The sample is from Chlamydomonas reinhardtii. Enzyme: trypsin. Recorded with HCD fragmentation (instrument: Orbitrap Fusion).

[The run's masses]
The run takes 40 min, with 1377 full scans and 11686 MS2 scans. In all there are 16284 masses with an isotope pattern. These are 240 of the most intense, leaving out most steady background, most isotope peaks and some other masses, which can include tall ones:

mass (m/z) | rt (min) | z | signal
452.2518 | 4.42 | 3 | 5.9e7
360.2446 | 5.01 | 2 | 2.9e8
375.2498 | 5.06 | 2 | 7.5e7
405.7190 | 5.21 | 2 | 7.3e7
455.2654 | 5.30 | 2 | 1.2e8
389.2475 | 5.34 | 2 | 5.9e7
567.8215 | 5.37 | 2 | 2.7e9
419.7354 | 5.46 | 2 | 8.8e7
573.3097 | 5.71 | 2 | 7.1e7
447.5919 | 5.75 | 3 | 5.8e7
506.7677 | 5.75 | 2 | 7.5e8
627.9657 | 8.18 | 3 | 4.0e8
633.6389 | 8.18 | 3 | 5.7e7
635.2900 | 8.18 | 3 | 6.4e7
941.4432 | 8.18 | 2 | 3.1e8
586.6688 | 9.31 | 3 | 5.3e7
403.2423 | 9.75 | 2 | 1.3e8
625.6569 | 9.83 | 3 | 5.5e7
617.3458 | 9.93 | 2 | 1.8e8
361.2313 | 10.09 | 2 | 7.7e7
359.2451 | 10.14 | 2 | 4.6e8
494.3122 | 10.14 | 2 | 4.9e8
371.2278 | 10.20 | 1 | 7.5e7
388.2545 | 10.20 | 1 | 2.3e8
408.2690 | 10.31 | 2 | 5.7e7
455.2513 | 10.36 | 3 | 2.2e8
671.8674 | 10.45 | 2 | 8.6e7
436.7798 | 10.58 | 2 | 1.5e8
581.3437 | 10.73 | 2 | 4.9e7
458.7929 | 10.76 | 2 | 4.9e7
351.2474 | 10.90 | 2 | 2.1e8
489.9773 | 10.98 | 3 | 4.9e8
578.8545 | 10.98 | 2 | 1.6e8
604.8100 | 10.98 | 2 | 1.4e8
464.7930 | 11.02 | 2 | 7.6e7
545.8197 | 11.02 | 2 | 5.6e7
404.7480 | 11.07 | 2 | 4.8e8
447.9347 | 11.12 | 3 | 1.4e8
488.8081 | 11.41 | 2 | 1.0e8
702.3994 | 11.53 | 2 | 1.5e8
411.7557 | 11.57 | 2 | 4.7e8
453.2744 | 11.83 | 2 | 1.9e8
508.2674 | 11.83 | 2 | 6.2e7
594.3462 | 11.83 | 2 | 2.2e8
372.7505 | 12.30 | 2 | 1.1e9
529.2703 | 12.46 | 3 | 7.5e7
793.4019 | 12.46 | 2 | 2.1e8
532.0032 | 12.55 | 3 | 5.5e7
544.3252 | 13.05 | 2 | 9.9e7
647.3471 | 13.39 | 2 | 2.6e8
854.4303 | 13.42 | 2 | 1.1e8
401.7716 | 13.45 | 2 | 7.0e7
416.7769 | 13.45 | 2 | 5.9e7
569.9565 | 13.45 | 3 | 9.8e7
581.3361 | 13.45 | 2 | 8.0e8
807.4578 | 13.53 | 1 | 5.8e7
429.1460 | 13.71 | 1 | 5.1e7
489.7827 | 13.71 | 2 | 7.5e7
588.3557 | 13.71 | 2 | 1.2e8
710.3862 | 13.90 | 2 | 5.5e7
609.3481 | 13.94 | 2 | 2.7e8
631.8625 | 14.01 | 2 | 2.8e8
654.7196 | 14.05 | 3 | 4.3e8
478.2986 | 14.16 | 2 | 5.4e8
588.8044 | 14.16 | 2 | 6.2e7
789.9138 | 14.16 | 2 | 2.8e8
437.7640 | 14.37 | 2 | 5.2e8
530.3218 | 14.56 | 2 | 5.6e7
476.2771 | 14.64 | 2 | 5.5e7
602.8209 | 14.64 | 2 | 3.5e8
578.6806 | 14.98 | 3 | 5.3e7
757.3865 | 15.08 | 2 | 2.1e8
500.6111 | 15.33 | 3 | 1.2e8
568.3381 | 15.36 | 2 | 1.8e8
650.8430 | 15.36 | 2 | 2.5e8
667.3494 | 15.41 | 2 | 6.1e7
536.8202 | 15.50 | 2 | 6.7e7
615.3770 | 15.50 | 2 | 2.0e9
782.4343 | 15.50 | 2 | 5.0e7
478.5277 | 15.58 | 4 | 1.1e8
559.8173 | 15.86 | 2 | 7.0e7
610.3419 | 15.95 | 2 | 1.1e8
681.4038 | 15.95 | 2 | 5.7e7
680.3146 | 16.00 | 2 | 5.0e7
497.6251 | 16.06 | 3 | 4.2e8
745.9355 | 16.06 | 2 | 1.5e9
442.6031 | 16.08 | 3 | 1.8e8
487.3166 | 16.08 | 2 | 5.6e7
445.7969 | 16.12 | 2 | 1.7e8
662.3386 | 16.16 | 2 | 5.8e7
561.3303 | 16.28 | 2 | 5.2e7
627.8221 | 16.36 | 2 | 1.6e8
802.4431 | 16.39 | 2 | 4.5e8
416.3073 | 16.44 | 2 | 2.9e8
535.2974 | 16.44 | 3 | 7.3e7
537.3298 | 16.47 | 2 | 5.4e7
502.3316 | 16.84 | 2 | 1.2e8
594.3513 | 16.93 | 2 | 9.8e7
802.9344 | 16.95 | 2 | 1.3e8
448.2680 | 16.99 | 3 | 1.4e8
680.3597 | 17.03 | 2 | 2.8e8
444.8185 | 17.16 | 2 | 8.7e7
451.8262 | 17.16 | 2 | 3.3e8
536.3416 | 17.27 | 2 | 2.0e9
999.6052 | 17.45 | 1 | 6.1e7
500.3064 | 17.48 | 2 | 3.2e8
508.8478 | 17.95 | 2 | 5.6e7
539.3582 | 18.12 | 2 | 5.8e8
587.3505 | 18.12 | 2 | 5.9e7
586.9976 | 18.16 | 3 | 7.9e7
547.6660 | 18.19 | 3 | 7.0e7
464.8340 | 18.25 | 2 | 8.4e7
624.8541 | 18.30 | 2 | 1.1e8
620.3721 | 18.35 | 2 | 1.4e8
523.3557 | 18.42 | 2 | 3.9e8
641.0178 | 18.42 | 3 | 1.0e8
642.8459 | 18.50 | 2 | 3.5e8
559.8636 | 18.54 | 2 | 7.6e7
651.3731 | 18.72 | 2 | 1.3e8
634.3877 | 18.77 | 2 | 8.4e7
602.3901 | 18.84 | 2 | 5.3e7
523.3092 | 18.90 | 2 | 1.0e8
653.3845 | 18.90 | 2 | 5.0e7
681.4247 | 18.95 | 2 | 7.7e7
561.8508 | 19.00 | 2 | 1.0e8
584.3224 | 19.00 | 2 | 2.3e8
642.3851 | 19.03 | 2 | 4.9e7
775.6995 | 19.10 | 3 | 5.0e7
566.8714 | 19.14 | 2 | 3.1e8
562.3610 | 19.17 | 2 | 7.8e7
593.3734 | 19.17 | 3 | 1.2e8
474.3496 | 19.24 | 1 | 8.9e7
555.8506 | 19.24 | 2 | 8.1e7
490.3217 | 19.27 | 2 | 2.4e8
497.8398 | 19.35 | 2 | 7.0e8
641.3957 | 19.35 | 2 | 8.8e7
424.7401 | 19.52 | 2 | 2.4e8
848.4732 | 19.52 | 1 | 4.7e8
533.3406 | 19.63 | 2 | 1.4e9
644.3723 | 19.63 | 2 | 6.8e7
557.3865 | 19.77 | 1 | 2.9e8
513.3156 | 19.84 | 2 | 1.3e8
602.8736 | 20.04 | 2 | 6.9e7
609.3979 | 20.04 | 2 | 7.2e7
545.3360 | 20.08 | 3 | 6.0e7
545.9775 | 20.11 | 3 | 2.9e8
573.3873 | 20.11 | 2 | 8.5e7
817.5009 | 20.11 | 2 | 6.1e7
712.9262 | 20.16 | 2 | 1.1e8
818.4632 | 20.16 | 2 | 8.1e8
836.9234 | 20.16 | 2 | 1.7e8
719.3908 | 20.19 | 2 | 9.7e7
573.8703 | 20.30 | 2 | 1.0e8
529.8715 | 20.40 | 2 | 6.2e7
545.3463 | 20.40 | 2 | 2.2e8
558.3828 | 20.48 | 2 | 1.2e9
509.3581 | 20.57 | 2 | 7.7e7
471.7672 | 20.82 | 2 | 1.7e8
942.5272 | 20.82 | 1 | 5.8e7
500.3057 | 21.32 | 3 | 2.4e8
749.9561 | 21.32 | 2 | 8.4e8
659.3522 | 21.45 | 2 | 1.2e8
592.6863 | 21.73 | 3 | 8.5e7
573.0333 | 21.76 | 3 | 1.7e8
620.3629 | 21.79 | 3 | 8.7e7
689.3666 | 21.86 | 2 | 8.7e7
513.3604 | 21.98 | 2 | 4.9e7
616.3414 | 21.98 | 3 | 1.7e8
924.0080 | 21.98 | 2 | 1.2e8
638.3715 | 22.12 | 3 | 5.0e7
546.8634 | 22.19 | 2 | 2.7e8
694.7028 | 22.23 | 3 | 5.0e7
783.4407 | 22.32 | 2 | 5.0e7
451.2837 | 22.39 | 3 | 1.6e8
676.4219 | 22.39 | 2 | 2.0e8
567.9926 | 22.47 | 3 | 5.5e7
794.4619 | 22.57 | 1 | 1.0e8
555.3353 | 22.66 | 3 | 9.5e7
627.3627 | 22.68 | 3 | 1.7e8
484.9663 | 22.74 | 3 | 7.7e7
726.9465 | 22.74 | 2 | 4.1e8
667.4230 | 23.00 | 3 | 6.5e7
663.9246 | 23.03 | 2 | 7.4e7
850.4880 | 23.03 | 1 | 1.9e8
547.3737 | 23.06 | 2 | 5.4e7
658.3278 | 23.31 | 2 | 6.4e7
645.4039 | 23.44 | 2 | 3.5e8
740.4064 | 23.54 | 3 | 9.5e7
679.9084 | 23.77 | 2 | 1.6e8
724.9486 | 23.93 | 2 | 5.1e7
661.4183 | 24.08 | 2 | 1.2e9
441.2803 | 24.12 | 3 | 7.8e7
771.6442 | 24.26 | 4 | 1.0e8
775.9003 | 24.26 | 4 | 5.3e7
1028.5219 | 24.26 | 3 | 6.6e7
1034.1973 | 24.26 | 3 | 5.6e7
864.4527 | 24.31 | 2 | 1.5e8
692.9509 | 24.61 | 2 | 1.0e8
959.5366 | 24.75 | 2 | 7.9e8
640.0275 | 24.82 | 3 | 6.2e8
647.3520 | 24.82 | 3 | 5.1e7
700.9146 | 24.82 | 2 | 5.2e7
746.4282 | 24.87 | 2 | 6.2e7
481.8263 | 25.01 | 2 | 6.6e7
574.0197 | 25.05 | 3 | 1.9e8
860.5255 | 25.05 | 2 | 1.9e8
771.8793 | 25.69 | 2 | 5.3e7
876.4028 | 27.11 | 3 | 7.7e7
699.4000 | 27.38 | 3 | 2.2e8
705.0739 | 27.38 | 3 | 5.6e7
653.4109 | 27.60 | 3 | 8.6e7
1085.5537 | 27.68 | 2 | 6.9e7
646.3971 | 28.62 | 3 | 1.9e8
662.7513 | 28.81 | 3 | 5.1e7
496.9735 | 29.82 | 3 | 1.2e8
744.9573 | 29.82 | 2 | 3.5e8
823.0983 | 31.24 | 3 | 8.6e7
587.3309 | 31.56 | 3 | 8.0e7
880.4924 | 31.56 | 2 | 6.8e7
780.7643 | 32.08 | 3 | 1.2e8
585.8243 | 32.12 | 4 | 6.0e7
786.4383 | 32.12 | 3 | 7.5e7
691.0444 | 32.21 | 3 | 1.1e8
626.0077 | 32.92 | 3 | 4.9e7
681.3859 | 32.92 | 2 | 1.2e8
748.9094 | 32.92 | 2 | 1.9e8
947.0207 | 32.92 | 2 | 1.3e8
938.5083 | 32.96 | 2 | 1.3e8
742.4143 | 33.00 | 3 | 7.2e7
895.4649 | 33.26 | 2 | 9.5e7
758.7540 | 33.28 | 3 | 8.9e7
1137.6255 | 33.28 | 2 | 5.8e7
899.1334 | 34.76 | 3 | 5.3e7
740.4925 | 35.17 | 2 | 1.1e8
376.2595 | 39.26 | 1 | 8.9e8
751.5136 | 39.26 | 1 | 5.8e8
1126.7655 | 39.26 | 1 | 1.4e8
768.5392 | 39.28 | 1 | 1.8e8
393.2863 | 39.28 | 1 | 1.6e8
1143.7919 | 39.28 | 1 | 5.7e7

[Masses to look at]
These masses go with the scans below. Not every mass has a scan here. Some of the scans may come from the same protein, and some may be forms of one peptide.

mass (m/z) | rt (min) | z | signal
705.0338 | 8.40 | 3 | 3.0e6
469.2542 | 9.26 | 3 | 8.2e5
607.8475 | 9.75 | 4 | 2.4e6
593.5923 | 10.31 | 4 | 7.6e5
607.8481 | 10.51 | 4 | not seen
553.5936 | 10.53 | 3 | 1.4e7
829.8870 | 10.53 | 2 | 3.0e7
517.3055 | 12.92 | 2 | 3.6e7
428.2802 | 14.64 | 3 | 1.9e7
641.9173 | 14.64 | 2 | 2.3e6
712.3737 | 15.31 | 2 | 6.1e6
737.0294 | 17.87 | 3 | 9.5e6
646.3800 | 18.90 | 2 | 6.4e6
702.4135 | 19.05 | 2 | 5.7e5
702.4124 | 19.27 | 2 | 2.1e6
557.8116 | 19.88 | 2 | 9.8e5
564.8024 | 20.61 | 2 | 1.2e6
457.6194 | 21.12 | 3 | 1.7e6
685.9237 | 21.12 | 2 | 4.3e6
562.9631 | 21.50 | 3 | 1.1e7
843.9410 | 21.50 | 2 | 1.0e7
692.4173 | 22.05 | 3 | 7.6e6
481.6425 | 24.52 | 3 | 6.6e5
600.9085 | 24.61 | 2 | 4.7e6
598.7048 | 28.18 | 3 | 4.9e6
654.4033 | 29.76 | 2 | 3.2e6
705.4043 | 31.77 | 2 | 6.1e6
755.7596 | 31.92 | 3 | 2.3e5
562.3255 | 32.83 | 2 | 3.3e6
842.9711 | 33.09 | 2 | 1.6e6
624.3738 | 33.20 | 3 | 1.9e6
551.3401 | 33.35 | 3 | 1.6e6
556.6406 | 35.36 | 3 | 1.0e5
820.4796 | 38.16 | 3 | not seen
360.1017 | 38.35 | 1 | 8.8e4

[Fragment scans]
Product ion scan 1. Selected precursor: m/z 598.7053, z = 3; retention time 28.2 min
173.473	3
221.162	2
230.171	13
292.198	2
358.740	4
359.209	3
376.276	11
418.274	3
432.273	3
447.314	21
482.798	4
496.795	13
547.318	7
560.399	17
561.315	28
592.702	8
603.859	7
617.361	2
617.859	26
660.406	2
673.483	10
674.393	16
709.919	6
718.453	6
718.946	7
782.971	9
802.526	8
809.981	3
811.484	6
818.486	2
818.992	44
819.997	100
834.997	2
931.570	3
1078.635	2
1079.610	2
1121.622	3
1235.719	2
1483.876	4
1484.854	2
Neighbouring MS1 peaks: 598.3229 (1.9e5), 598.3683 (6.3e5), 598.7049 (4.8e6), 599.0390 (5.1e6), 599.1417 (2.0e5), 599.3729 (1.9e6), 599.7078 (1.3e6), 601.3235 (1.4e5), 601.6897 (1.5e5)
ID: (tmt)-EK(tmt)FEELLAK(tmt) (prob. 0.99)
Protein: Intraflagellar transport protein 74 (IFT74, Q6RCE1)
Peak labels: 230.171 [cleaved tag]; 358.740 [b2++]; 359.209 [b1]; 376.276 [y1]; 432.273 [b3++]; 447.314 [y2]; 496.795 [b4++]; 560.399 [y3]; 561.315 [b5++]; 592.702 [prec-H2O+++]; 617.859 [b6++]; 673.483 [y4]; 674.393 [b7++]; 709.919 [b8++]; 718.453 [y8++]; 802.526 [y5]; 931.570 [y6]; 1078.635 [y7]; 1121.622 [b5]

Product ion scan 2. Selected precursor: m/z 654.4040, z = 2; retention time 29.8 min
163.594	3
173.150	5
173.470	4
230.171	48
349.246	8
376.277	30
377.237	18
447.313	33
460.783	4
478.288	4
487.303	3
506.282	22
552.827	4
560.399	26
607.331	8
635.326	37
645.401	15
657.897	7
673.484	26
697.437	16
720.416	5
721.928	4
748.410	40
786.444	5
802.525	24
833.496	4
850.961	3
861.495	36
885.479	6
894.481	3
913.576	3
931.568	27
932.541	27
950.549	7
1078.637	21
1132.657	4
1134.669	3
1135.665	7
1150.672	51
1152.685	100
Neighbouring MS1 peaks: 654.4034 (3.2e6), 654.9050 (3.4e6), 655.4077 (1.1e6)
Relative to scan 1, the neutral mass is about 486.30 Da lighter. Shared peaks include scan 1's y1, y2, y3, y4, y5 and y6. Shifted by that mass: scan 1's b5 to 635.326 (b3 here).
ID: (tmt)-FEELLAK(tmt) (prob. 0.99)
Protein: Intraflagellar transport protein 74 (IFT74, Q6RCE1)
Peak labels: 230.171 [cleaved tag]; 349.246 [a1]; 376.277 [y1]; 377.237 [b1]; 447.313 [y2]; 478.288 [a2]; 506.282 [b2]; 560.399 [y3]; 607.331 [a3]; 635.326 [b3]; 645.401 [prec-H2O++]; 673.484 [y4]; 720.416 [a4]; 748.410 [b4]; 802.525 [y5]; 833.496 [a5]; 861.495 [b5]; 931.568 [y6]

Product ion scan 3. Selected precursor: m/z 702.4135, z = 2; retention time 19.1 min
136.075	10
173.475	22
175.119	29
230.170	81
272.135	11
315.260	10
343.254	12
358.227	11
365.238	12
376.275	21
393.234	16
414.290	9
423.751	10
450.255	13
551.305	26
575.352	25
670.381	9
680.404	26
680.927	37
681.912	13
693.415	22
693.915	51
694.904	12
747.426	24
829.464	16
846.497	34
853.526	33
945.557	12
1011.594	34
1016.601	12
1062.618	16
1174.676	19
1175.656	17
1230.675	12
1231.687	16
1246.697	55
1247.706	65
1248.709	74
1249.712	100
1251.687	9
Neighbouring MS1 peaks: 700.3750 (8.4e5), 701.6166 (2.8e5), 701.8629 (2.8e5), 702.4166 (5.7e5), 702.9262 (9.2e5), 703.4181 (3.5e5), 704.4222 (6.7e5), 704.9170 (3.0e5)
ID: (tmt)-YGTPVVVAVNR (prob. 0.99)
Protein: Formate--tetrahydrofolate ligase (CHLRE_13g566000v5, A0A2K3CZE0)
Peak labels: 136.075 [immonium Y]; 175.119 [y1]; 230.170 [cleaved tag]; 272.135 [y2-NH3]; 365.238 [a1]; 393.234 [b1]; 450.255 [b2]; 551.305 [b3]; 693.415 [prec-H2O++]; 747.426 [b5]; 846.497 [b6]; 853.526 [y8]; 945.557 [b7]; 1011.594 [y10]; 1016.601 [b8]

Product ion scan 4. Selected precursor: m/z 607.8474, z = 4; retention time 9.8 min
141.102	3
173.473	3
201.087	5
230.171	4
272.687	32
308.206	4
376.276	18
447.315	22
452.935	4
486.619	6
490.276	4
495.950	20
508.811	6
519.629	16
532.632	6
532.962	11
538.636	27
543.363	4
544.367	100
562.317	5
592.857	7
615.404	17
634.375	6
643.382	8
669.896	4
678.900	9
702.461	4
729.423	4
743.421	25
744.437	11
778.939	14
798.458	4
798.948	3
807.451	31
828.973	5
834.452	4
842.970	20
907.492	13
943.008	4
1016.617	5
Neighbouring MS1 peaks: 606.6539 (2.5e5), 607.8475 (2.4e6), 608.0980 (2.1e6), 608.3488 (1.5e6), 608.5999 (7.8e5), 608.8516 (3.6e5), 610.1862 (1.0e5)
ID: (tmt)-KDEK(tmt)PATQEAGAEAPAK(tmt) (prob. 0.65) / K(tmt)DEK(tmt)PATQEAGAEAPAK(tmt) (prob. 0.35)
Protein: a variant or close relative of Histone H2B.3 (P54346)
Peak labels under the best match: 201.087 [int EA]; 230.171 [cleaved tag]; 272.687 [y3++]; 308.206 [y4++]; 376.276 [y1]; 447.315 [y2]; 452.935 [b8+++]; 495.950 [b9+++]; 519.629 [b10+++]; 538.636 [b11+++]; 544.367 [y3]; 562.317 [b12+++]; 615.404 [y4]; 669.896 [b8-H2O++]; 678.900 [b8++]; 743.421 [b9++]; 778.939 [b10++]; 798.458 [y6-NH3]; 807.451 [b11++]; 834.452 [b12-NH3++]; 842.970 [b12++]; 907.492 [b13++]; 943.008 [b14++]

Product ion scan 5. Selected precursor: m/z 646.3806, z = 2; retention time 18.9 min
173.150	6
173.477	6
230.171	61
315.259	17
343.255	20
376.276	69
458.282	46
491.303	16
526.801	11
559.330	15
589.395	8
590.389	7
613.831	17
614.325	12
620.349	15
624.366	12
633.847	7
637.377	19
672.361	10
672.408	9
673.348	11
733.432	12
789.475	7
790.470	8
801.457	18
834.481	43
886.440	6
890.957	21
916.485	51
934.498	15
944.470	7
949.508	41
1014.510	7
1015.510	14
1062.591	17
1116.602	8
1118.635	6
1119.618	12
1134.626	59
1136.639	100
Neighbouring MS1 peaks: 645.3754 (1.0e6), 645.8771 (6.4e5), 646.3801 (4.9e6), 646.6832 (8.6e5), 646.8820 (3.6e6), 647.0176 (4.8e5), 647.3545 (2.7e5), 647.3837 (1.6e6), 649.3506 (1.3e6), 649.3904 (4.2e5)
ID: (tmt)-IDTLEDK(tmt) (prob. 0.99)
Protein: Intraflagellar transport protein 74 (IFT74, Q6RCE1)
Peak labels: 230.171 [cleaved tag]; 315.259 [a1]; 343.255 [b1]; 376.276 [y1]; 458.282 [b2]; 491.303 [y2]; 559.330 [b3]; 620.349 [y3]; 637.377 [prec-H2O++]; 672.408 [b4]; 733.432 [y4]; 801.457 [b5]; 834.481 [y5]; 916.485 [b6]; 949.508 [y6]

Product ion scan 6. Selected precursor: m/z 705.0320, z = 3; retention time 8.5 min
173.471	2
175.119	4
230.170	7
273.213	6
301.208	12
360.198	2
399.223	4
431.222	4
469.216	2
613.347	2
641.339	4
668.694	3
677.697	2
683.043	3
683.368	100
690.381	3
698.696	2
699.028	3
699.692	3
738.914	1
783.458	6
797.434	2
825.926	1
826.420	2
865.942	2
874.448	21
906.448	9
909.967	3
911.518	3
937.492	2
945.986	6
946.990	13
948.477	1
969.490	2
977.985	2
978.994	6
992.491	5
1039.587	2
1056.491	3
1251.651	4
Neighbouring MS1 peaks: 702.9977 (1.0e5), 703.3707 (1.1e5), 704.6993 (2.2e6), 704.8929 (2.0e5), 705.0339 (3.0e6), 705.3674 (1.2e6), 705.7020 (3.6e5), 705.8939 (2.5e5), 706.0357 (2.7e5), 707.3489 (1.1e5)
ID: (tmt)-APTGGAVQQPDRPM(ox)TGQR isolated at M+1 (prob. 0.95)
Protein: Intraflagellar transport protein 74 (IFT74, Q6RCE1)
Peak labels: 175.119 [y1]; 230.170 [cleaved tag]; 273.213 [a1]; 301.208 [b1]; 360.198 [y3]; 399.223 [y7-CH4SO++]; 431.222 [y7++]; 613.347 [b5]; 641.339 [y6-CH4SO]; 683.368 [prec-CH4SO+++]; 698.696 [prec-H2O+++]; 699.028 [prec-NH3+++]; 783.458 [b7]; 797.434 [y7-CH4SO]; 826.420 [b14++]; 874.448 [y17-CH4SO++]; 906.448 [y17++]; 911.518 [b8]; 969.490 [b17++]; 1039.587 [b9]; 1056.491 [y9-NH3]; 1251.651 [b11]

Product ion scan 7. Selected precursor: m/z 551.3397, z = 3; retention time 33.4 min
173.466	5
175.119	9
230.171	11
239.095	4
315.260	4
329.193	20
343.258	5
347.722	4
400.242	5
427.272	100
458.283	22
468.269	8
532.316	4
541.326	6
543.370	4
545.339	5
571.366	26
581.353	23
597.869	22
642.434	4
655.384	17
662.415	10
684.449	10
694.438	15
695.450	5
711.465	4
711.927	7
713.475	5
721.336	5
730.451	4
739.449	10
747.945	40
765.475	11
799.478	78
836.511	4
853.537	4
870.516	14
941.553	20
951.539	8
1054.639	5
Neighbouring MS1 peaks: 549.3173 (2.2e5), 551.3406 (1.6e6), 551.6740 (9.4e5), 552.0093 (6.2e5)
ID: (tmt)-IDILDAALLRPGR (prob. 0.99)
Protein: AAA+ ATPase domain-containing protein (CHLRE_04g216600v5, A0A2K3DTA6)
Peak labels: 175.119 [y1]; 230.171 [cleaved tag]; 315.260 [a1]; 329.193 [y3]; 343.258 [b1]; 347.722 [y6-NH3++]; 427.272 [y8++]; 458.283 [b2]; 468.269 [y4-NH3]; 541.326 [y10++]; 543.370 [a3]; 545.339 [prec-H2O+++]; 571.366 [b3]; 581.353 [y5-NH3]; 597.869 [y11++]; 655.384 [y12++]; 662.415 [b10++]; 684.449 [b4]; 694.438 [y6-NH3]; 711.465 [y6]; 730.451 [b12-H2O++]; 739.449 [b12++]; 765.475 [y7-NH3]; 799.478 [b5]; 836.511 [y8-NH3]; 853.537 [y8]; 870.516 [b6]; 941.553 [b7]; 951.539 [y9-NH3]; 1054.639 [b8]

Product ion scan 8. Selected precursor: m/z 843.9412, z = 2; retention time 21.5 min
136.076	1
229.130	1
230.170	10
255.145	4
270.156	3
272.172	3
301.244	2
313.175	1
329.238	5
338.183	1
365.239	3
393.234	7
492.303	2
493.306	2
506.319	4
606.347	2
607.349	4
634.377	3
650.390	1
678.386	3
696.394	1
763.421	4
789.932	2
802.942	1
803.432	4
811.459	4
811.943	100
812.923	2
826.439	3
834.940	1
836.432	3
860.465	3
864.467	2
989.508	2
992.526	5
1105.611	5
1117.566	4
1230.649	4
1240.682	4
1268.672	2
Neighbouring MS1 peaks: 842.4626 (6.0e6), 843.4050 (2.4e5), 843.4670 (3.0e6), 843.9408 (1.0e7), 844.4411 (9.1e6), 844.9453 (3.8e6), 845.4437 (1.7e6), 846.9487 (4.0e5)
ID: (tmt)-YLQETQLYM(ox)PR (prob. 0.99)
Protein: Uncharacterized protein (CHLRE_06g278212v5, A0A2K3DP61)
Peak labels: 136.076 [immonium Y]; 230.170 [cleaved tag]; 255.145 [y2-NH3]; 272.172 [y2]; 365.239 [a1]; 393.234 [b1]; 506.319 [b2]; 634.377 [b3]; 763.421 [b4]; 811.943 [prec-CH4SO++]; 834.940 [prec-H2O++]; 860.465 [y7-CH4SO]; 864.467 [b5]; 989.508 [y8-CH4SO]; 992.526 [b6]; 1105.611 [b7]; 1117.566 [y9-CH4SO]; 1230.649 [y10-CH4SO]; 1240.682 [a8]; 1268.672 [b8]

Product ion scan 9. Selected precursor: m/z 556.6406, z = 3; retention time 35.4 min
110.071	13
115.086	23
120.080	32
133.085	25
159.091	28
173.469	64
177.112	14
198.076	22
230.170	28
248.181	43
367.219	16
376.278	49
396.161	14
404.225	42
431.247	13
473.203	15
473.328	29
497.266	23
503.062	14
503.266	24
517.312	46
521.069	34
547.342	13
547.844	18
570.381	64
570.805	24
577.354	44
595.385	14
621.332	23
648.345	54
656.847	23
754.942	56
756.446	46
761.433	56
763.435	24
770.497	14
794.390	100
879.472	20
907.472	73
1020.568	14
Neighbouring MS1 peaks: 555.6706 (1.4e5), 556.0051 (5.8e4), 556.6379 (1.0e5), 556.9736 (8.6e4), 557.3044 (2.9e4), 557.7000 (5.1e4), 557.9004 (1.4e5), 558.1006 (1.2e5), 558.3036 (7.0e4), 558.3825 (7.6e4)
ID: (tmt)-ASDFSGLLMLASAR (prob. 0.90)
Protein: Coatomer subunit beta' (CHLRE_02g118500v5, A8JGS8)
Peak labels: 120.080 [immonium F]; 230.170 [cleaved tag]; 404.225 [y4]; 503.266 [b3]; 517.312 [y5]; 648.345 [y6]; 761.433 [y7]; 794.390 [b6]; 879.472 [a7]; 907.472 [b7]

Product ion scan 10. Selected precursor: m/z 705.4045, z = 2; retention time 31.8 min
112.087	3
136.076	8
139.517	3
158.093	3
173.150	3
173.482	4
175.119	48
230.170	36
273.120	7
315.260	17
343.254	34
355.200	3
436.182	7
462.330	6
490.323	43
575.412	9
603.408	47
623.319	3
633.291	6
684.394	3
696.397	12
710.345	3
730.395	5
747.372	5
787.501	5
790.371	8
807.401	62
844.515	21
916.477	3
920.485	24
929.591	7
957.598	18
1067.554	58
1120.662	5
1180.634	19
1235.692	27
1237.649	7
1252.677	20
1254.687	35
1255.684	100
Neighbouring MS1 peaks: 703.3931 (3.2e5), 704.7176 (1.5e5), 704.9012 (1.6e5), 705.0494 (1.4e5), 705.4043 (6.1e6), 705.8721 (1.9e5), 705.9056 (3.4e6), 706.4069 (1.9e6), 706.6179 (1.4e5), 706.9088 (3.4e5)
ID: (tmt)-LFLPSGLYDR (prob. 0.99)
Protein: Chlorophyll a-b binding protein, chloroplastic (lhcb5, Q9FEK6)
Peak labels: 112.087 [immonium R-NH3]; 136.076 [immonium Y]; 158.093 [y1-NH3]; 175.119 [y1]; 230.170 [cleaved tag]; 273.120 [y2-NH3]; 315.260 [a1]; 343.254 [b1]; 355.200 [int LPSG]; 436.182 [y3-NH3]; 462.330 [a2]; 490.323 [b2]; 575.412 [a3]; 603.408 [b3]; 623.319 [y5]; 633.291 [int PSGLYD]; 696.397 [prec-H2O++]; 710.345 [y6]; 790.371 [y7-NH3]; 807.401 [y7]; 844.515 [b6]; 920.485 [y8]; 957.598 [b7]; 1067.554 [y9]; 1120.662 [b8]; 1235.692 [b9]

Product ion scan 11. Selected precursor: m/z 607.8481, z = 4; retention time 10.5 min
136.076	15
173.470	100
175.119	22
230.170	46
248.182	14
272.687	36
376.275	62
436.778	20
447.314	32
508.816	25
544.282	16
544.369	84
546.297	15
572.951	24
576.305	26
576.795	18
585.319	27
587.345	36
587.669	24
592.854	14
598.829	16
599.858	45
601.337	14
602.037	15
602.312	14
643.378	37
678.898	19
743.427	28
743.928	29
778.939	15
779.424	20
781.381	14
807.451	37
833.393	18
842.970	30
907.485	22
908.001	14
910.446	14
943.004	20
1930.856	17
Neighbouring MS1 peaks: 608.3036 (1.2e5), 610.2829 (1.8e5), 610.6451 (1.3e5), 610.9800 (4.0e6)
ID: K(tmt)DEK(tmt)PATQEAGAEAPAK(tmt) (prob. 0.60) / (tmt)-KDEK(tmt)PATQEAGAEAPAK(tmt) (prob. 0.40)
Protein: a variant or close relative of Histone H2B.3 (P54346)
Peak labels under the best match: 230.170 [cleaved tag]; 272.687 [y3++]; 376.275 [y1]; 447.314 [y2]; 544.369 [y3]; 585.319 [b3-NH3]; 678.898 [b8++]; 743.427 [b9++]; 743.928 [b9++ iso1]; 778.939 [b10++]; 807.451 [b11++]; 842.970 [b12++]; 907.485 [b13++]; 943.004 [b14++]

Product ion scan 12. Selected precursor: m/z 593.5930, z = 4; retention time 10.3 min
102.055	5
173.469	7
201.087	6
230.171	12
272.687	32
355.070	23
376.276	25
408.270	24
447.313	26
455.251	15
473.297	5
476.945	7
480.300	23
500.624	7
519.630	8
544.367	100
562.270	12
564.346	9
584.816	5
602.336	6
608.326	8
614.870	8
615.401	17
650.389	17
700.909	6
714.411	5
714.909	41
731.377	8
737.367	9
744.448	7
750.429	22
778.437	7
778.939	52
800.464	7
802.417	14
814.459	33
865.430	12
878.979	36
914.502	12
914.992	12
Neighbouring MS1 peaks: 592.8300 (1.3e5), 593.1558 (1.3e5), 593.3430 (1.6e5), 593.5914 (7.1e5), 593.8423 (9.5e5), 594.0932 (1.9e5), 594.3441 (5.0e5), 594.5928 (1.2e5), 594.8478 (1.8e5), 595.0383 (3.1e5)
ID: (tmt)-KDEK(tmt)PATAEAGAEAPAK(tmt) (prob. 0.70) / K(tmt)DEK(tmt)PATAEAGAEAPAK(tmt) (prob. 0.30)
Protein: Histone H2B.3 (P54346)
Peak labels under the best match: 102.055 [immonium E]; 201.087 [int AE]; 230.171 [cleaved tag]; 272.687 [y3++]; 376.276 [y1]; 447.313 [y2]; 473.297 [b2]; 476.945 [b9+++]; 480.300 [b4++]; 500.624 [b10+++]; 519.630 [b11+++]; 544.367 [y3]; 564.346 [b6++]; 602.336 [b3]; 614.870 [b7++]; 615.401 [y4]; 650.389 [b8++]; 714.909 [b9++]; 744.448 [y5]; 750.429 [b10++]; 778.939 [b11++]; 814.459 [b12++]; 878.979 [b13++]; 914.502 [b14++]

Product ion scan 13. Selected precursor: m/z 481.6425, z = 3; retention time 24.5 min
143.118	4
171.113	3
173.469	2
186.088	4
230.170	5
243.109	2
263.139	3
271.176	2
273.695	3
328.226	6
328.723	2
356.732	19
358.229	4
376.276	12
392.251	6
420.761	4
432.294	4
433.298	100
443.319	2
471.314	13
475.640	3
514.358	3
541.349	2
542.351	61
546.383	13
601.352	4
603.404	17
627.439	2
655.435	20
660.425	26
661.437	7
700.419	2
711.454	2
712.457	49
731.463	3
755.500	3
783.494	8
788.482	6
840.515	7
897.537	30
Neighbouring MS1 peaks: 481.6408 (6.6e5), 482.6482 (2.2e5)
ID: (tmt)-GALALGAGGLGK(tmt) (prob. 0.99)
Protein: Intraflagellar transport protein 74 (IFT74, Q6RCE1)
Peak labels: 143.118 [int LG-CO]; 171.113 [int LG]; 186.088 [int GAG]; 230.170 [cleaved tag]; 243.109 [int GAGG]; 273.695 [y3++]; 358.229 [b2]; 376.276 [y1]; 433.298 [y2]; 443.319 [a3]; 471.314 [b3]; 475.640 [prec-H2O+++]; 514.358 [a4]; 542.351 [b4]; 546.383 [y3]; 603.404 [y4]; 627.439 [a5]; 655.435 [b5]; 660.425 [y5]; 712.457 [b6]; 731.463 [y6]; 755.500 [a7]; 783.494 [b7]; 788.482 [y7]; 840.515 [b8]; 897.537 [b9]

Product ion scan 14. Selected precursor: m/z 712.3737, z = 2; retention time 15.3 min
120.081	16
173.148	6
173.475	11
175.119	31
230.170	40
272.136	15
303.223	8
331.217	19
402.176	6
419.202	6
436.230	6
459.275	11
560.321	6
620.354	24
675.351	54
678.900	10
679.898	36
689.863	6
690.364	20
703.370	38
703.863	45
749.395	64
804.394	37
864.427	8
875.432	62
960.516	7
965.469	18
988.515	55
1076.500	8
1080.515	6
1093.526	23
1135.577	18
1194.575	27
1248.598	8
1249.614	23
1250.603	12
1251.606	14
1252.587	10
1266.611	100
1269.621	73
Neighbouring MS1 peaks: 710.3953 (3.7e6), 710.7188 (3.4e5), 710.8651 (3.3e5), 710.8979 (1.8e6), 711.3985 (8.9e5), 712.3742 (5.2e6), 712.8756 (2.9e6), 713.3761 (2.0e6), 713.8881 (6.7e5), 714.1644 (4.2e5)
ID: (tmt)-TQTDEALFNR (prob. 0.99)
Protein: Formate--tetrahydrofolate ligase (CHLRE_13g566000v5, A0A2K3CZE0)
Peak labels: 120.081 [immonium F]; 175.119 [y1]; 230.170 [cleaved tag]; 272.136 [y2-NH3]; 303.223 [a1]; 331.217 [b1]; 419.202 [y3-NH3]; 436.230 [y3]; 459.275 [b2]; 560.321 [b3]; 620.354 [y5]; 675.351 [b4]; 703.370 [prec-H2O++]; 703.863 [prec-NH3++]; 749.395 [y6]; 804.394 [b5]; 864.427 [y7]; 875.432 [b6]; 960.516 [a7]; 965.469 [y8]; 988.515 [b7]; 1076.500 [y9-NH3]; 1093.526 [y9]; 1135.577 [b8]; 1249.614 [b9]

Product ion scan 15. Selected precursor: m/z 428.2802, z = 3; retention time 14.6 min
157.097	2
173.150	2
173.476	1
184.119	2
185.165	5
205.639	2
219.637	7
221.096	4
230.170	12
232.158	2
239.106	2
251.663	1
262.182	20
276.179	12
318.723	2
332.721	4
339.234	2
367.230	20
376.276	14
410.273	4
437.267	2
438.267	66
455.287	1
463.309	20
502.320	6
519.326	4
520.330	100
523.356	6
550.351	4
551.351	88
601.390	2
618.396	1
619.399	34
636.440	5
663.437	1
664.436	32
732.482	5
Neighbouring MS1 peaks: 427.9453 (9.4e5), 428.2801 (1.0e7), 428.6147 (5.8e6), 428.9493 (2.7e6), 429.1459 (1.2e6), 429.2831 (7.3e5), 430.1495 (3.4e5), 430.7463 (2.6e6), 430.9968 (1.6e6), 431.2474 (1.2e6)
ID: (tmt)-HALLVGSK(tmt) (prob. 0.99)
Protein: EGF-like domain-containing protein (CHLRE_12g489300v5, A0A2K3D287)
Peak labels: 157.097 [int VG]; 184.119 [b1++]; 219.637 [b2++]; 230.170 [cleaved tag]; 232.158 [y2++]; 251.663 [y3-H2O++]; 276.179 [b3++]; 332.721 [b4++]; 339.234 [a1]; 367.230 [b1]; 376.276 [y1]; 410.273 [a2]; 438.267 [b2]; 463.309 [y2]; 502.320 [y3-H2O]; 520.330 [y3]; 523.356 [a3]; 551.351 [b3]; 601.390 [y4-H2O]; 619.399 [y4]; 636.440 [a4]; 664.436 [b4]; 732.482 [y5]

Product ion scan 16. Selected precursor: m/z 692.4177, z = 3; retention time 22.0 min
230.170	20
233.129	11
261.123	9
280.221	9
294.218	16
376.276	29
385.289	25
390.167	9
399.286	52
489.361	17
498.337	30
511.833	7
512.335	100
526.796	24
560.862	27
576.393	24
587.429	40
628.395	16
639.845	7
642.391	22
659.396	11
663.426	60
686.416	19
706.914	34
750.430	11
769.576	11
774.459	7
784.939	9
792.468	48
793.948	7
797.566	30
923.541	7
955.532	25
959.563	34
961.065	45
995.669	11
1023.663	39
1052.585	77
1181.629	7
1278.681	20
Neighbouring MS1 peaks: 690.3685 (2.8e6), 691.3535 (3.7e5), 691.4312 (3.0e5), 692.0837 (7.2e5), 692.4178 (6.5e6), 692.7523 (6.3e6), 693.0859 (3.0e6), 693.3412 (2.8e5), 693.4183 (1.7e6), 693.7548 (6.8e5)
ID: (tmt)-K(tmt)PLPEPYESSLK(tmt) (prob. 0.99)
Protein: Uncharacterized protein (CHLRE_16g657350v5, A8J8I4)
Peak labels: 230.170 [cleaved tag]; 233.129 [int PY-CO]; 261.123 [int PY]; 294.218 [b1++]; 376.276 [y1]; 390.167 [int EPY]; 399.286 [b3++]; 489.361 [y2]; 512.335 [b5++]; 526.796 [y7++]; 560.862 [b6++]; 576.393 [y3]; 587.429 [b1]; 639.845 [y9++]; 642.391 [b7++]; 663.426 [y4]; 686.416 [prec-H2O+++]; 706.914 [b8++]; 750.430 [b9++]; 769.576 [a3]; 774.459 [y5-H2O]; 784.939 [b10-H2O++]; 792.468 [y5]; 793.948 [b10++]; 797.566 [b3]; 955.532 [y6]; 995.669 [a5]; 1023.663 [b5]; 1052.585 [y7]; 1181.629 [y8]; 1278.681 [y9]

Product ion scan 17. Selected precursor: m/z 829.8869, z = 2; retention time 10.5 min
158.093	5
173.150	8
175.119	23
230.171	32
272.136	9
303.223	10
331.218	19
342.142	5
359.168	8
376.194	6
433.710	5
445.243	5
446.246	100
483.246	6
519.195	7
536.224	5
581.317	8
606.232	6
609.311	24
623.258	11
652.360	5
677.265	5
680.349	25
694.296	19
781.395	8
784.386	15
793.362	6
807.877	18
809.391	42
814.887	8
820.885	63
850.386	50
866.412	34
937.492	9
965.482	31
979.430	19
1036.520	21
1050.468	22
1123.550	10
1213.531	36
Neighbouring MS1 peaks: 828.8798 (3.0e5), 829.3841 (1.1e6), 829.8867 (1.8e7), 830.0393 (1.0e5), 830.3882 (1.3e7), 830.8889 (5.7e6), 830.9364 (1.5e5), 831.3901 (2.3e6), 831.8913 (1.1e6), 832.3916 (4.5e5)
ID: (tmt)-TDYAEGVASC(cam)SNR (prob. 0.99)
Protein: Uncharacterized protein (CHLRE_06g278212v5, A0A2K3DP61)
Peak labels: 158.093 [y1-NH3]; 175.119 [y1]; 230.171 [cleaved tag]; 272.136 [y2-NH3]; 303.223 [a1]; 331.218 [b1]; 359.168 [y3-NH3]; 376.194 [y3]; 446.246 [b2]; 519.195 [y4-NH3]; 536.224 [y4]; 581.317 [a3]; 606.232 [y5-NH3]; 609.311 [b3]; 623.258 [y5]; 677.265 [y6-NH3]; 680.349 [b4]; 694.296 [y6]; 781.395 [a5]; 793.362 [y7]; 809.391 [b5]; 820.885 [prec-H2O++]; 850.386 [y8]; 866.412 [b6]; 937.492 [a7]; 965.482 [b7]; 979.430 [y9]; 1036.520 [b8]; 1050.468 [y10]; 1123.550 [b9]; 1213.531 [y11]

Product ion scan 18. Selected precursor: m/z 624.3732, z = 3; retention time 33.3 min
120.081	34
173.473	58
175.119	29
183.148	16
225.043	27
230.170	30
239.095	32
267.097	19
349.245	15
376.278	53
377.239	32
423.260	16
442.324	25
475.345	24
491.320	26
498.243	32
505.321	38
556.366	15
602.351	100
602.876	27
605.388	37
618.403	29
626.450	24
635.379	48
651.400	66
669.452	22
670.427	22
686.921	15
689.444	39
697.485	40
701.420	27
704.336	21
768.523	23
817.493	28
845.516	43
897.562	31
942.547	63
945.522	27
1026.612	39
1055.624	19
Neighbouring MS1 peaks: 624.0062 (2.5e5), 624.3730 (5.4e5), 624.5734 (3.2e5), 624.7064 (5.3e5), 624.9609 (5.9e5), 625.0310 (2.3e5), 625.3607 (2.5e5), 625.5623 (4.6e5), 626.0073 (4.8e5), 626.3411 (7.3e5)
ID: (tmt)-LLGLAAEEPLC(cam)VK(tmt) (prob. 0.99)
Protein: Terpene cyclase/mutase family member (CHLRE_01g011100v5, A0A2K3E5J2)
Peak labels: 230.170 [cleaved tag]; 376.278 [y1]; 423.260 [y5++]; 475.345 [y2]; 626.450 [b4]; 635.379 [y3]; 697.485 [b5]; 768.523 [b6]; 845.516 [y5]; 897.562 [b7]; 1026.612 [b8]

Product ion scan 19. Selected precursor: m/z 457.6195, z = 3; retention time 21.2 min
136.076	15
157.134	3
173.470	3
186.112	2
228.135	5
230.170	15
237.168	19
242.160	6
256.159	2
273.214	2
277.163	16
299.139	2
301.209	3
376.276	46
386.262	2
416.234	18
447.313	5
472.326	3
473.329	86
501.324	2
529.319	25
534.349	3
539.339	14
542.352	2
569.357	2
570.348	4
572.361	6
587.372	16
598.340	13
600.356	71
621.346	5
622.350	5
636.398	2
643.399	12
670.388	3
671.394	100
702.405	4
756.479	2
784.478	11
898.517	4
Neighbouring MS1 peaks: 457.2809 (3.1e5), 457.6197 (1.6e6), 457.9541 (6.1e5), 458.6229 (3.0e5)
ID: (tmt)-ADLAAINPK(tmt) (prob. 0.99)
Protein: Coatomer subunit beta' (CHLRE_02g118500v5, A8JGS8)
Peak labels: 228.135 [int IN]; 230.170 [cleaved tag]; 237.168 [y2++]; 273.214 [a1]; 301.209 [b1]; 376.276 [y1]; 416.234 [b2]; 473.329 [y2]; 501.324 [a3]; 529.319 [b3]; 570.348 [y3-NH3]; 572.361 [a4]; 587.372 [y3]; 600.356 [b4]; 643.399 [a5]; 671.394 [b5]; 756.479 [a6]; 784.478 [b6]; 898.517 [b7]

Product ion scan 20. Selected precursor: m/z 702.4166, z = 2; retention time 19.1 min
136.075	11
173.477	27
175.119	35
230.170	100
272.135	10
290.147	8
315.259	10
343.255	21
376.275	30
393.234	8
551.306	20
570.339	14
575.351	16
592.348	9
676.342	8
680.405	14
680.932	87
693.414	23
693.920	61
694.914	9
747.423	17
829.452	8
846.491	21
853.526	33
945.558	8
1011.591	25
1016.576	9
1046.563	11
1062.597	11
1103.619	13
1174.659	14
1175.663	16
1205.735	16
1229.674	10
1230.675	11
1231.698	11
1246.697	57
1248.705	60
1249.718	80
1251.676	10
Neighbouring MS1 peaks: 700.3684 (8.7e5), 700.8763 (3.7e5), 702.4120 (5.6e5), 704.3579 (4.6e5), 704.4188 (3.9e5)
The same precursor as scan 3 and at about the same time. Shared peaks include that scan's b1, b3, b5, b6, b7, y1, y8 and y10.
ID: (tmt)-YGTPVVVAVNR (prob. 0.99)
Protein: Formate--tetrahydrofolate ligase (CHLRE_13g566000v5, A0A2K3CZE0)
Peak labels: 136.075 [immonium Y]; 175.119 [y1]; 230.170 [cleaved tag]; 272.135 [y2-NH3]; 393.234 [b1]; 551.306 [b3]; 693.414 [prec-H2O++]; 747.423 [b5]; 846.491 [b6]; 853.526 [y8]; 945.558 [b7]; 1011.591 [y10]

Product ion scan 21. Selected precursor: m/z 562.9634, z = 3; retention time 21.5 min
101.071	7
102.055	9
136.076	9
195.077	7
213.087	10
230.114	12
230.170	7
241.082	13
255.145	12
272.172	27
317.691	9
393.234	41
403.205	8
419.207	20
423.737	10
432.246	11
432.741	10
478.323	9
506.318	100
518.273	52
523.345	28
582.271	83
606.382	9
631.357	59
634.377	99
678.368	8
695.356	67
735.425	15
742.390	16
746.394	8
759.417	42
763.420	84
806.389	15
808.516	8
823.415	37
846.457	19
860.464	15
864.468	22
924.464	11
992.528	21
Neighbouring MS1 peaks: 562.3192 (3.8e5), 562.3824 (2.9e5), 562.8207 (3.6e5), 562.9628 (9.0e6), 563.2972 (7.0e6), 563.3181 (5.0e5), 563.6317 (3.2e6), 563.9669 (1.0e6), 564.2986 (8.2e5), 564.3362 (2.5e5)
The same neutral mass as scan 8, in a different charge state and at about the same time. The peaks in common include that scan's b1, b2, b3, b4, b5, b6 and y2.
ID: (tmt)-YLQETQLYM(ox)PR (prob. 0.99)
Protein: Uncharacterized protein (CHLRE_06g278212v5, A0A2K3DP61)
Peak labels: 101.071 [immonium Q]; 102.055 [immonium E]; 136.076 [immonium Y]; 230.114 [int TQ]; 230.170 [cleaved tag]; 255.145 [y2-NH3]; 272.172 [y2]; 393.234 [b1]; 419.207 [y3]; 478.323 [a2]; 506.318 [b2]; 518.273 [y4-CH4SO]; 582.271 [y4]; 606.382 [a3]; 631.357 [y5-CH4SO]; 634.377 [b3]; 695.356 [y5]; 735.425 [a4]; 746.394 [b4-NH3]; 759.417 [y6-CH4SO]; 763.420 [b4]; 806.389 [y6-NH3]; 823.415 [y6]; 846.457 [b5-H2O]; 860.464 [y7-CH4SO]; 864.468 [b5]; 924.464 [y7]; 992.528 [b6]

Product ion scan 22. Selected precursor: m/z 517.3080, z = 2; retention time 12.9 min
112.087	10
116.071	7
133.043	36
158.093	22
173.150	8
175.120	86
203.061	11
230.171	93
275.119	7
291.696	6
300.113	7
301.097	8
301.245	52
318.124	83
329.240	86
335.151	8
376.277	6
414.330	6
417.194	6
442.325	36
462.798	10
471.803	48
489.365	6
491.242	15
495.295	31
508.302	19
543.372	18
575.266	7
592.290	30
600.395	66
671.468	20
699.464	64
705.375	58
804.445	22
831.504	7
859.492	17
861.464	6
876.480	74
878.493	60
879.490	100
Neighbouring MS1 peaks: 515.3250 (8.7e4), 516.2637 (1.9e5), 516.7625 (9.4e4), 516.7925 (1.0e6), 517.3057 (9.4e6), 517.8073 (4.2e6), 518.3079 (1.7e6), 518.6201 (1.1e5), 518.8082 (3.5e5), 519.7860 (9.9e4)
ID: (tmt)-VITGVC(cam)R (prob. 0.90)
Protein: EGF-like domain-containing protein (CHLRE_12g489300v5, A0A2K3D287)
Peak labels: 112.087 [immonium R-NH3]; 133.043 [immonium C(cam)]; 158.093 [y1-NH3]; 175.120 [y1]; 230.171 [cleaved tag]; 301.245 [a1]; 318.124 [y2-NH3]; 329.240 [b1]; 335.151 [y2]; 414.330 [a2]; 417.194 [y3-NH3]; 442.325 [b2]; 491.242 [y4]; 508.302 [prec-H2O++]; 543.372 [b3]; 575.266 [y5-NH3]; 592.290 [y5]; 600.395 [b4]; 671.468 [a5]; 699.464 [b5]; 705.375 [y6]; 831.504 [a6]; 859.492 [b6]

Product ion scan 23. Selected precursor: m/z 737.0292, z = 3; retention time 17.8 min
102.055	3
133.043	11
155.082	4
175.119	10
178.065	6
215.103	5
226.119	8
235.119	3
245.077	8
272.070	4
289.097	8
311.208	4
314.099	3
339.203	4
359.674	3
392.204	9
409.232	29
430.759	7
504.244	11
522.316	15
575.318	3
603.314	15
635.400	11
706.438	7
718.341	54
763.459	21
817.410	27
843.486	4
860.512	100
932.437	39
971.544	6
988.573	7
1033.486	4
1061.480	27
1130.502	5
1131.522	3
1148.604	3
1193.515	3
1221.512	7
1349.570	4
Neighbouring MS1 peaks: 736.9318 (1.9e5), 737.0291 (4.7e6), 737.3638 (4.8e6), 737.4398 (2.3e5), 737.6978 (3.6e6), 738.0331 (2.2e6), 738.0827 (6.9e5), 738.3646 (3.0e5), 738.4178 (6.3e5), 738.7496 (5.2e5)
ID: (tmt)-NC(cam)VDVDEC(cam)QPGAILPHR (prob. 0.99)
Protein: EGF-like domain-containing protein (CHLRE_12g489300v5, A0A2K3D287)
Peak labels: 102.055 [immonium E]; 133.043 [immonium C(cam)]; 155.082 [int PG]; 175.119 [y1]; 215.103 [int VD]; 226.119 [int QP]; 235.119 [int PH]; 245.077 [int DE]; 289.097 [int C(cam)Q]; 339.203 [int PGAI]; 392.204 [y3-NH3]; 409.232 [y3]; 430.759 [y8++]; 504.244 [b2]; 522.316 [y4]; 575.318 [a3]; 603.314 [b3]; 635.400 [y5]; 706.438 [y6]; 718.341 [b4]; 763.459 [y7]; 817.410 [b5]; 843.486 [y8-NH3]; 860.512 [y8]; 932.437 [b6]; 971.544 [y9-NH3]; 988.573 [y9]; 1033.486 [a7]; 1061.480 [b7]; 1148.604 [y10]; 1193.515 [a8]; 1221.512 [b8]; 1349.570 [b9]

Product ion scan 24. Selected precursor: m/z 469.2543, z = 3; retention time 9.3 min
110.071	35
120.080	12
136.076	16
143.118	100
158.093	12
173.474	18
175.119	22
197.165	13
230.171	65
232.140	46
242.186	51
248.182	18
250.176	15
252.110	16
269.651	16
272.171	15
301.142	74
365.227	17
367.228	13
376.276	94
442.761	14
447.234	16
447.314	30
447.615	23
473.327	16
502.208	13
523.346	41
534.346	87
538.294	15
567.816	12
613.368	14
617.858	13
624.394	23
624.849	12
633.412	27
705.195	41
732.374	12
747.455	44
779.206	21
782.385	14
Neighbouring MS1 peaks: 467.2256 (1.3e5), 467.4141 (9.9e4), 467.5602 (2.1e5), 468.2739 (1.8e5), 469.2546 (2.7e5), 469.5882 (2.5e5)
ID: (tmt)-HGNEDTFK(tmt) (prob. 0.98)
Protein: Uncharacterized protein (CHLRE_12g513500v5, A0A2K3D3K4)
Peak labels: 110.071 [immonium H]; 120.080 [immonium F]; 230.171 [cleaved tag]; 269.651 [b3++]; 367.228 [b1]; 376.276 [y1]; 523.346 [y2]; 538.294 [b3]; 624.394 [y3]

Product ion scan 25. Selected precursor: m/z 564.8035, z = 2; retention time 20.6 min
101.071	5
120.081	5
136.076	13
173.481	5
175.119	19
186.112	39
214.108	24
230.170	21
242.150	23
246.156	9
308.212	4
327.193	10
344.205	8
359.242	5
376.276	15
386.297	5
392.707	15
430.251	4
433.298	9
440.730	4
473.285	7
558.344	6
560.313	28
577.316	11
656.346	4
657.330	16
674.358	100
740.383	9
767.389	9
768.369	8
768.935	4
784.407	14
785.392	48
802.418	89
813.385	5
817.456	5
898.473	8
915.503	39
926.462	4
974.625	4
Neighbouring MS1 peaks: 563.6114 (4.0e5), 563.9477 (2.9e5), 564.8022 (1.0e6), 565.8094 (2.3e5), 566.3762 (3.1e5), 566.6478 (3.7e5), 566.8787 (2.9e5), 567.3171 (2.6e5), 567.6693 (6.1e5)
ID: no reliable match

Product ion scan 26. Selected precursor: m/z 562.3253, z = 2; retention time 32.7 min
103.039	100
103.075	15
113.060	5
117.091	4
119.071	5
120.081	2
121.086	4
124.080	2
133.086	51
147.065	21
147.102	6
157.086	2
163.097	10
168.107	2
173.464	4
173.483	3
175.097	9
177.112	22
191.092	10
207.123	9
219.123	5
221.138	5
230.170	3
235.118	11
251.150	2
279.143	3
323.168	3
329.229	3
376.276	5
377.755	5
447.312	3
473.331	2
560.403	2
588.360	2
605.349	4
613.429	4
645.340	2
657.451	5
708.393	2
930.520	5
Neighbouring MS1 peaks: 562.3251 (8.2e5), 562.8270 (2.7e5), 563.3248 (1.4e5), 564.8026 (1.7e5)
ID: not identified

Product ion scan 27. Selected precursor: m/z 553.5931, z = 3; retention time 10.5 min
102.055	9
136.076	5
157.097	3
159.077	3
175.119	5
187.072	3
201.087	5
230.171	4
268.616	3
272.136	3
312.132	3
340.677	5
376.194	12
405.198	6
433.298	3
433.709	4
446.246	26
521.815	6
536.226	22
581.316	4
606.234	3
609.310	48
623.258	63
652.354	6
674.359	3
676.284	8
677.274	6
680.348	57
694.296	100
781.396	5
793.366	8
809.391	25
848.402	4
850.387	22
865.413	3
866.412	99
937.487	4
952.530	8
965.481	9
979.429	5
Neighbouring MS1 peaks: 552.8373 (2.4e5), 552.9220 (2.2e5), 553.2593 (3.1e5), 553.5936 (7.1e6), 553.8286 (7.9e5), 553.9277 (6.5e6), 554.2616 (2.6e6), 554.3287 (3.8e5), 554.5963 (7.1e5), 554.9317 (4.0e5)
Same neutral mass as scan 17, at another charge and at about the same time. Recurring here: that scan's y1, y3, y4, y5, y6, y7, y8 and y9.
ID: (tmt)-TDYAEGVASC(cam)SNR (prob. 0.99)
Protein: Uncharacterized protein (CHLRE_06g278212v5, A0A2K3DP61)
Peak labels: 102.055 [immonium E]; 136.076 [immonium Y]; 157.097 [int GV]; 159.077 [int AS]; 175.119 [y1]; 187.072 [int EG]; 201.087 [int AE]; 230.171 [cleaved tag]; 268.616 [y4++]; 272.136 [y2-NH3]; 312.132 [y5++]; 376.194 [y3]; 446.246 [b2]; 536.226 [y4]; 581.316 [a3]; 606.234 [y5-NH3]; 609.310 [b3]; 623.258 [y5]; 652.354 [a4]; 676.284 [y6-H2O]; 677.274 [y6-NH3]; 680.348 [b4]; 694.296 [y6]; 781.396 [a5]; 793.366 [y7]; 809.391 [b5]; 848.402 [b6-H2O]; 850.387 [y8]; 866.412 [b6]; 937.487 [a7]; 965.481 [b7]; 979.429 [y9]

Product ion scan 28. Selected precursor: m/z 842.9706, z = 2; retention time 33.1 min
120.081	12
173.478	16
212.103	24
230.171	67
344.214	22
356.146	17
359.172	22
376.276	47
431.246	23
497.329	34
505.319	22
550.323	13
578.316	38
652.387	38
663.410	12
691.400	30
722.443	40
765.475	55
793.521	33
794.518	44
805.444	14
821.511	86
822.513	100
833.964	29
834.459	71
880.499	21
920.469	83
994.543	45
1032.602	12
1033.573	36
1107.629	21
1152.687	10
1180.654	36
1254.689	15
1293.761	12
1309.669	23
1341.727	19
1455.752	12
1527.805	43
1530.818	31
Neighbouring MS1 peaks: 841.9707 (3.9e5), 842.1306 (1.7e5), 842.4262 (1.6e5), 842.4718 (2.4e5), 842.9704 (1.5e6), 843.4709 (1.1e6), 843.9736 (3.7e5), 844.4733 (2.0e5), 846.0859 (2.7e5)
ID: (tmt)-NSFINDIFEK(tmt) (prob. 0.99)
Protein: Histone H2B.3 (P54346) (or a close relative)
Peak labels: 120.081 [immonium F]; 230.171 [cleaved tag]; 344.214 [b1]; 376.276 [y1]; 431.246 [b2]; 505.319 [y2]; 550.323 [a3]; 578.316 [b3]; 652.387 [y3]; 691.400 [b4]; 765.475 [y4]; 805.444 [b5]; 833.964 [prec-H2O++]; 834.459 [prec-NH3++]; 880.499 [y5]; 920.469 [b6]; 994.543 [y6]; 1107.629 [y7]; 1254.689 [y8]; 1309.669 [b9]; 1341.727 [y9]

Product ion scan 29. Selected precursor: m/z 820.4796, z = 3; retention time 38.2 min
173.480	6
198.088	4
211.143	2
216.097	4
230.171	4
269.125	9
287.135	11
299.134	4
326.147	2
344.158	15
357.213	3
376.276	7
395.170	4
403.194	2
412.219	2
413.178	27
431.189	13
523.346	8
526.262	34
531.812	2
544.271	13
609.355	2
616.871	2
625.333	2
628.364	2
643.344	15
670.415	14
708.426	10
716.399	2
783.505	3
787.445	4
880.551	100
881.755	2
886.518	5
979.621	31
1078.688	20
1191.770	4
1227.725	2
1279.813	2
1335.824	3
ID: (tmt)-GPPQVPSVAAVDLLVATAQLQR (prob. 0.90)
Protein: Uncharacterized protein (CHLRE_06g278212v5, A0A2K3DP61)
Peak labels: 230.171 [cleaved tag]; 609.355 [b4]; 708.426 [b5]; 716.399 [y6]; 787.445 [y7]; 886.518 [y8]; 1227.725 [y11]

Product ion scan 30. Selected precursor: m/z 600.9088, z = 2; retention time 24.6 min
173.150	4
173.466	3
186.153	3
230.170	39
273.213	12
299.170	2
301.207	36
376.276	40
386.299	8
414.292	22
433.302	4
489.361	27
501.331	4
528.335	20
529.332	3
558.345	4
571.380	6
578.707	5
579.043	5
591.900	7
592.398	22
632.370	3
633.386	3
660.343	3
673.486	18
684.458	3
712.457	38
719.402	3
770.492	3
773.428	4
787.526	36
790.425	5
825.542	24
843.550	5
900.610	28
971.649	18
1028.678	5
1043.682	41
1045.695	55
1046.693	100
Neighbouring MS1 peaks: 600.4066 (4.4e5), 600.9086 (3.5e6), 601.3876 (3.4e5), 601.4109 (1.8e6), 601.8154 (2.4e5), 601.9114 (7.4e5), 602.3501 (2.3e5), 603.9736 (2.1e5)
ID: (tmt)-AINALIK(tmt) (prob. 0.65)
Protein: Uncharacterized protein (CHLRE_18g748297v5, A0A2K3CNH2), if the peptide is right
Peak labels: 230.170 [cleaved tag]; 273.213 [a1]; 299.170 [int INA]; 301.207 [b1]; 376.276 [y1]; 386.299 [a2]; 414.292 [b2]; 489.361 [y2]; 528.335 [b3]; 591.900 [prec-H2O++]; 592.398 [prec-NH3++]; 673.486 [y4]; 684.458 [a5]; 712.457 [b5]; 770.492 [y5-NH3]; 787.526 [y5]; 825.542 [b6]; 900.610 [y6]

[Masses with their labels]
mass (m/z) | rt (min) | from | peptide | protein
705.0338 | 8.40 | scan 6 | (tmt)-APTGGAVQQPDRPM(ox)TGQR isolated at M+1 | IFT74
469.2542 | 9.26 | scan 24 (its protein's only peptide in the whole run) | (tmt)-HGNEDTFK(tmt) | Uncharacterized protein (A0A2K3D3K4) (rests on one peptide)
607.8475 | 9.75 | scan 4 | (tmt)-KDEK(tmt)PATQEAGAEAPAK(tmt) (site uncertain) | a variant or close relative of Histone H2B.3 (P54346)
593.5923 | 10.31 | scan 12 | (tmt)-KDEK(tmt)PATAEAGAEAPAK(tmt) (site uncertain) | Histone H2B.3 (P54346)
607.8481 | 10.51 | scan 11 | K(tmt)DEK(tmt)PATQEAGAEAPAK(tmt) (site uncertain) | a variant or close relative of Histone H2B.3 (P54346)
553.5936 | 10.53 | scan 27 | (tmt)-TDYAEGVASC(cam)SNR | Uncharacterized protein (A0A2K3DP61)
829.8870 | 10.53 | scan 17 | (tmt)-TDYAEGVASC(cam)SNR | Uncharacterized protein (A0A2K3DP61)
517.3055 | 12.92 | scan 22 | (tmt)-VITGVC(cam)R | EGF-like domain-containing protein (A0A2K3D287)
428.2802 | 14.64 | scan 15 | (tmt)-HALLVGSK(tmt) | EGF-like domain-containing protein (A0A2K3D287)
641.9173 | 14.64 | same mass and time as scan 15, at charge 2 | (tmt)-HALLVGSK(tmt) | EGF-like domain-containing protein (A0A2K3D287)
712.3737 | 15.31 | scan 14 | (tmt)-TQTDEALFNR | Formate--tetrahydrofolate ligase (A0A2K3CZE0)
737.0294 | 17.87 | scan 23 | (tmt)-NC(cam)VDVDEC(cam)QPGAILPHR | EGF-like domain-containing protein (A0A2K3D287)
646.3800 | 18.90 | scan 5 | (tmt)-IDTLEDK(tmt) | IFT74
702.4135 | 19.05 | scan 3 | (tmt)-YGTPVVVAVNR | Formate--tetrahydrofolate ligase (A0A2K3CZE0)
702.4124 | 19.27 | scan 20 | (tmt)-YGTPVVVAVNR | Formate--tetrahydrofolate ligase (A0A2K3CZE0)
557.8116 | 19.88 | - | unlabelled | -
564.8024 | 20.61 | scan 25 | unlabelled | -
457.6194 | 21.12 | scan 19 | (tmt)-ADLAAINPK(tmt) | Coatomer subunit beta' (A8JGS8)
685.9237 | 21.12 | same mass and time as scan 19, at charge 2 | (tmt)-ADLAAINPK(tmt) | Coatomer subunit beta' (A8JGS8)
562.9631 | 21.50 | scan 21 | (tmt)-YLQETQLYM(ox)PR | Uncharacterized protein (A0A2K3DP61)
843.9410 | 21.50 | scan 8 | (tmt)-YLQETQLYM(ox)PR | Uncharacterized protein (A0A2K3DP61)
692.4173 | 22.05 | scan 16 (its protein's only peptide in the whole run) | (tmt)-K(tmt)PLPEPYESSLK(tmt) | Uncharacterized protein (A8J8I4) (rests on one peptide)
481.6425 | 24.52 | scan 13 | (tmt)-GALALGAGGLGK(tmt) | IFT74
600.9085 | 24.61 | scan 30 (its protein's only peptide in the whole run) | (tmt)-AINALIK(tmt) (uncertain) | Uncharacterized protein (A0A2K3CNH2), if the peptide is right (rests on one peptide)
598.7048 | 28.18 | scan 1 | (tmt)-EK(tmt)FEELLAK(tmt) | IFT74
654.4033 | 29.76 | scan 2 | (tmt)-FEELLAK(tmt) | IFT74
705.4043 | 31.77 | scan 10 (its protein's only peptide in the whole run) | (tmt)-LFLPSGLYDR | lhcb5 (rests on one peptide)
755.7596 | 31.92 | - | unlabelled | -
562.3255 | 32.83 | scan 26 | unlabelled | -
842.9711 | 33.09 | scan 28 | (tmt)-NSFINDIFEK(tmt) | Histone H2B.3 (P54346) (or a close relative)
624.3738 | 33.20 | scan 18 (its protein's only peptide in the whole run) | (tmt)-LLGLAAEEPLC(cam)VK(tmt) | Terpene cyclase/mutase family member (A0A2K3E5J2) (rests on one peptide)
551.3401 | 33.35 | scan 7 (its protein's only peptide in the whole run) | (tmt)-IDILDAALLRPGR | AAA+ ATPase domain-containing protein (A0A2K3DTA6) (rests on one peptide)
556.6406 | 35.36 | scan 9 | (tmt)-ASDFSGLLMLASAR | Coatomer subunit beta' (A8JGS8)
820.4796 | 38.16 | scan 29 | (tmt)-GPPQVPSVAAVDLLVATAQLQR | Uncharacterized protein (A0A2K3DP61)
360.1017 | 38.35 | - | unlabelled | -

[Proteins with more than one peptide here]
- Scans 1, 2, 5, 6 and 13: 5 peptides of Intraflagellar transport protein 74 (IFT74, Q6RCE1). These scans cover residues 8-37, 403-411 and 502-508 of its 641 residues.
- Scans 3, 14 and 20: 2 peptides of Formate--tetrahydrofolate ligase (CHLRE_13g566000v5, A0A2K3CZE0). These scans cover residues 169-178 and 449-459 of its 637 residues.
- Scans 4, 11, 12 and 28: 3 peptides of Histone H2B.3 (P54346) or of its close relatives.
- Scans 8, 17, 21, 27 and 29: 3 peptides of Uncharacterized protein (CHLRE_06g278212v5, A0A2K3DP61). These scans cover residues 731-763 and 1050-1062 of its 1225 residues.
- Scans 9 and 19: 2 peptides of Coatomer subunit beta' (CHLRE_02g118500v5, A8JGS8). These scans cover residues 693-706 and 775-783 of its 982 residues.
- Scans 15, 22 and 23: 3 peptides of EGF-like domain-containing protein (CHLRE_12g489300v5, A0A2K3D287). These scans cover residues 56-63, 115-131 and 226-232 of its 1063 residues.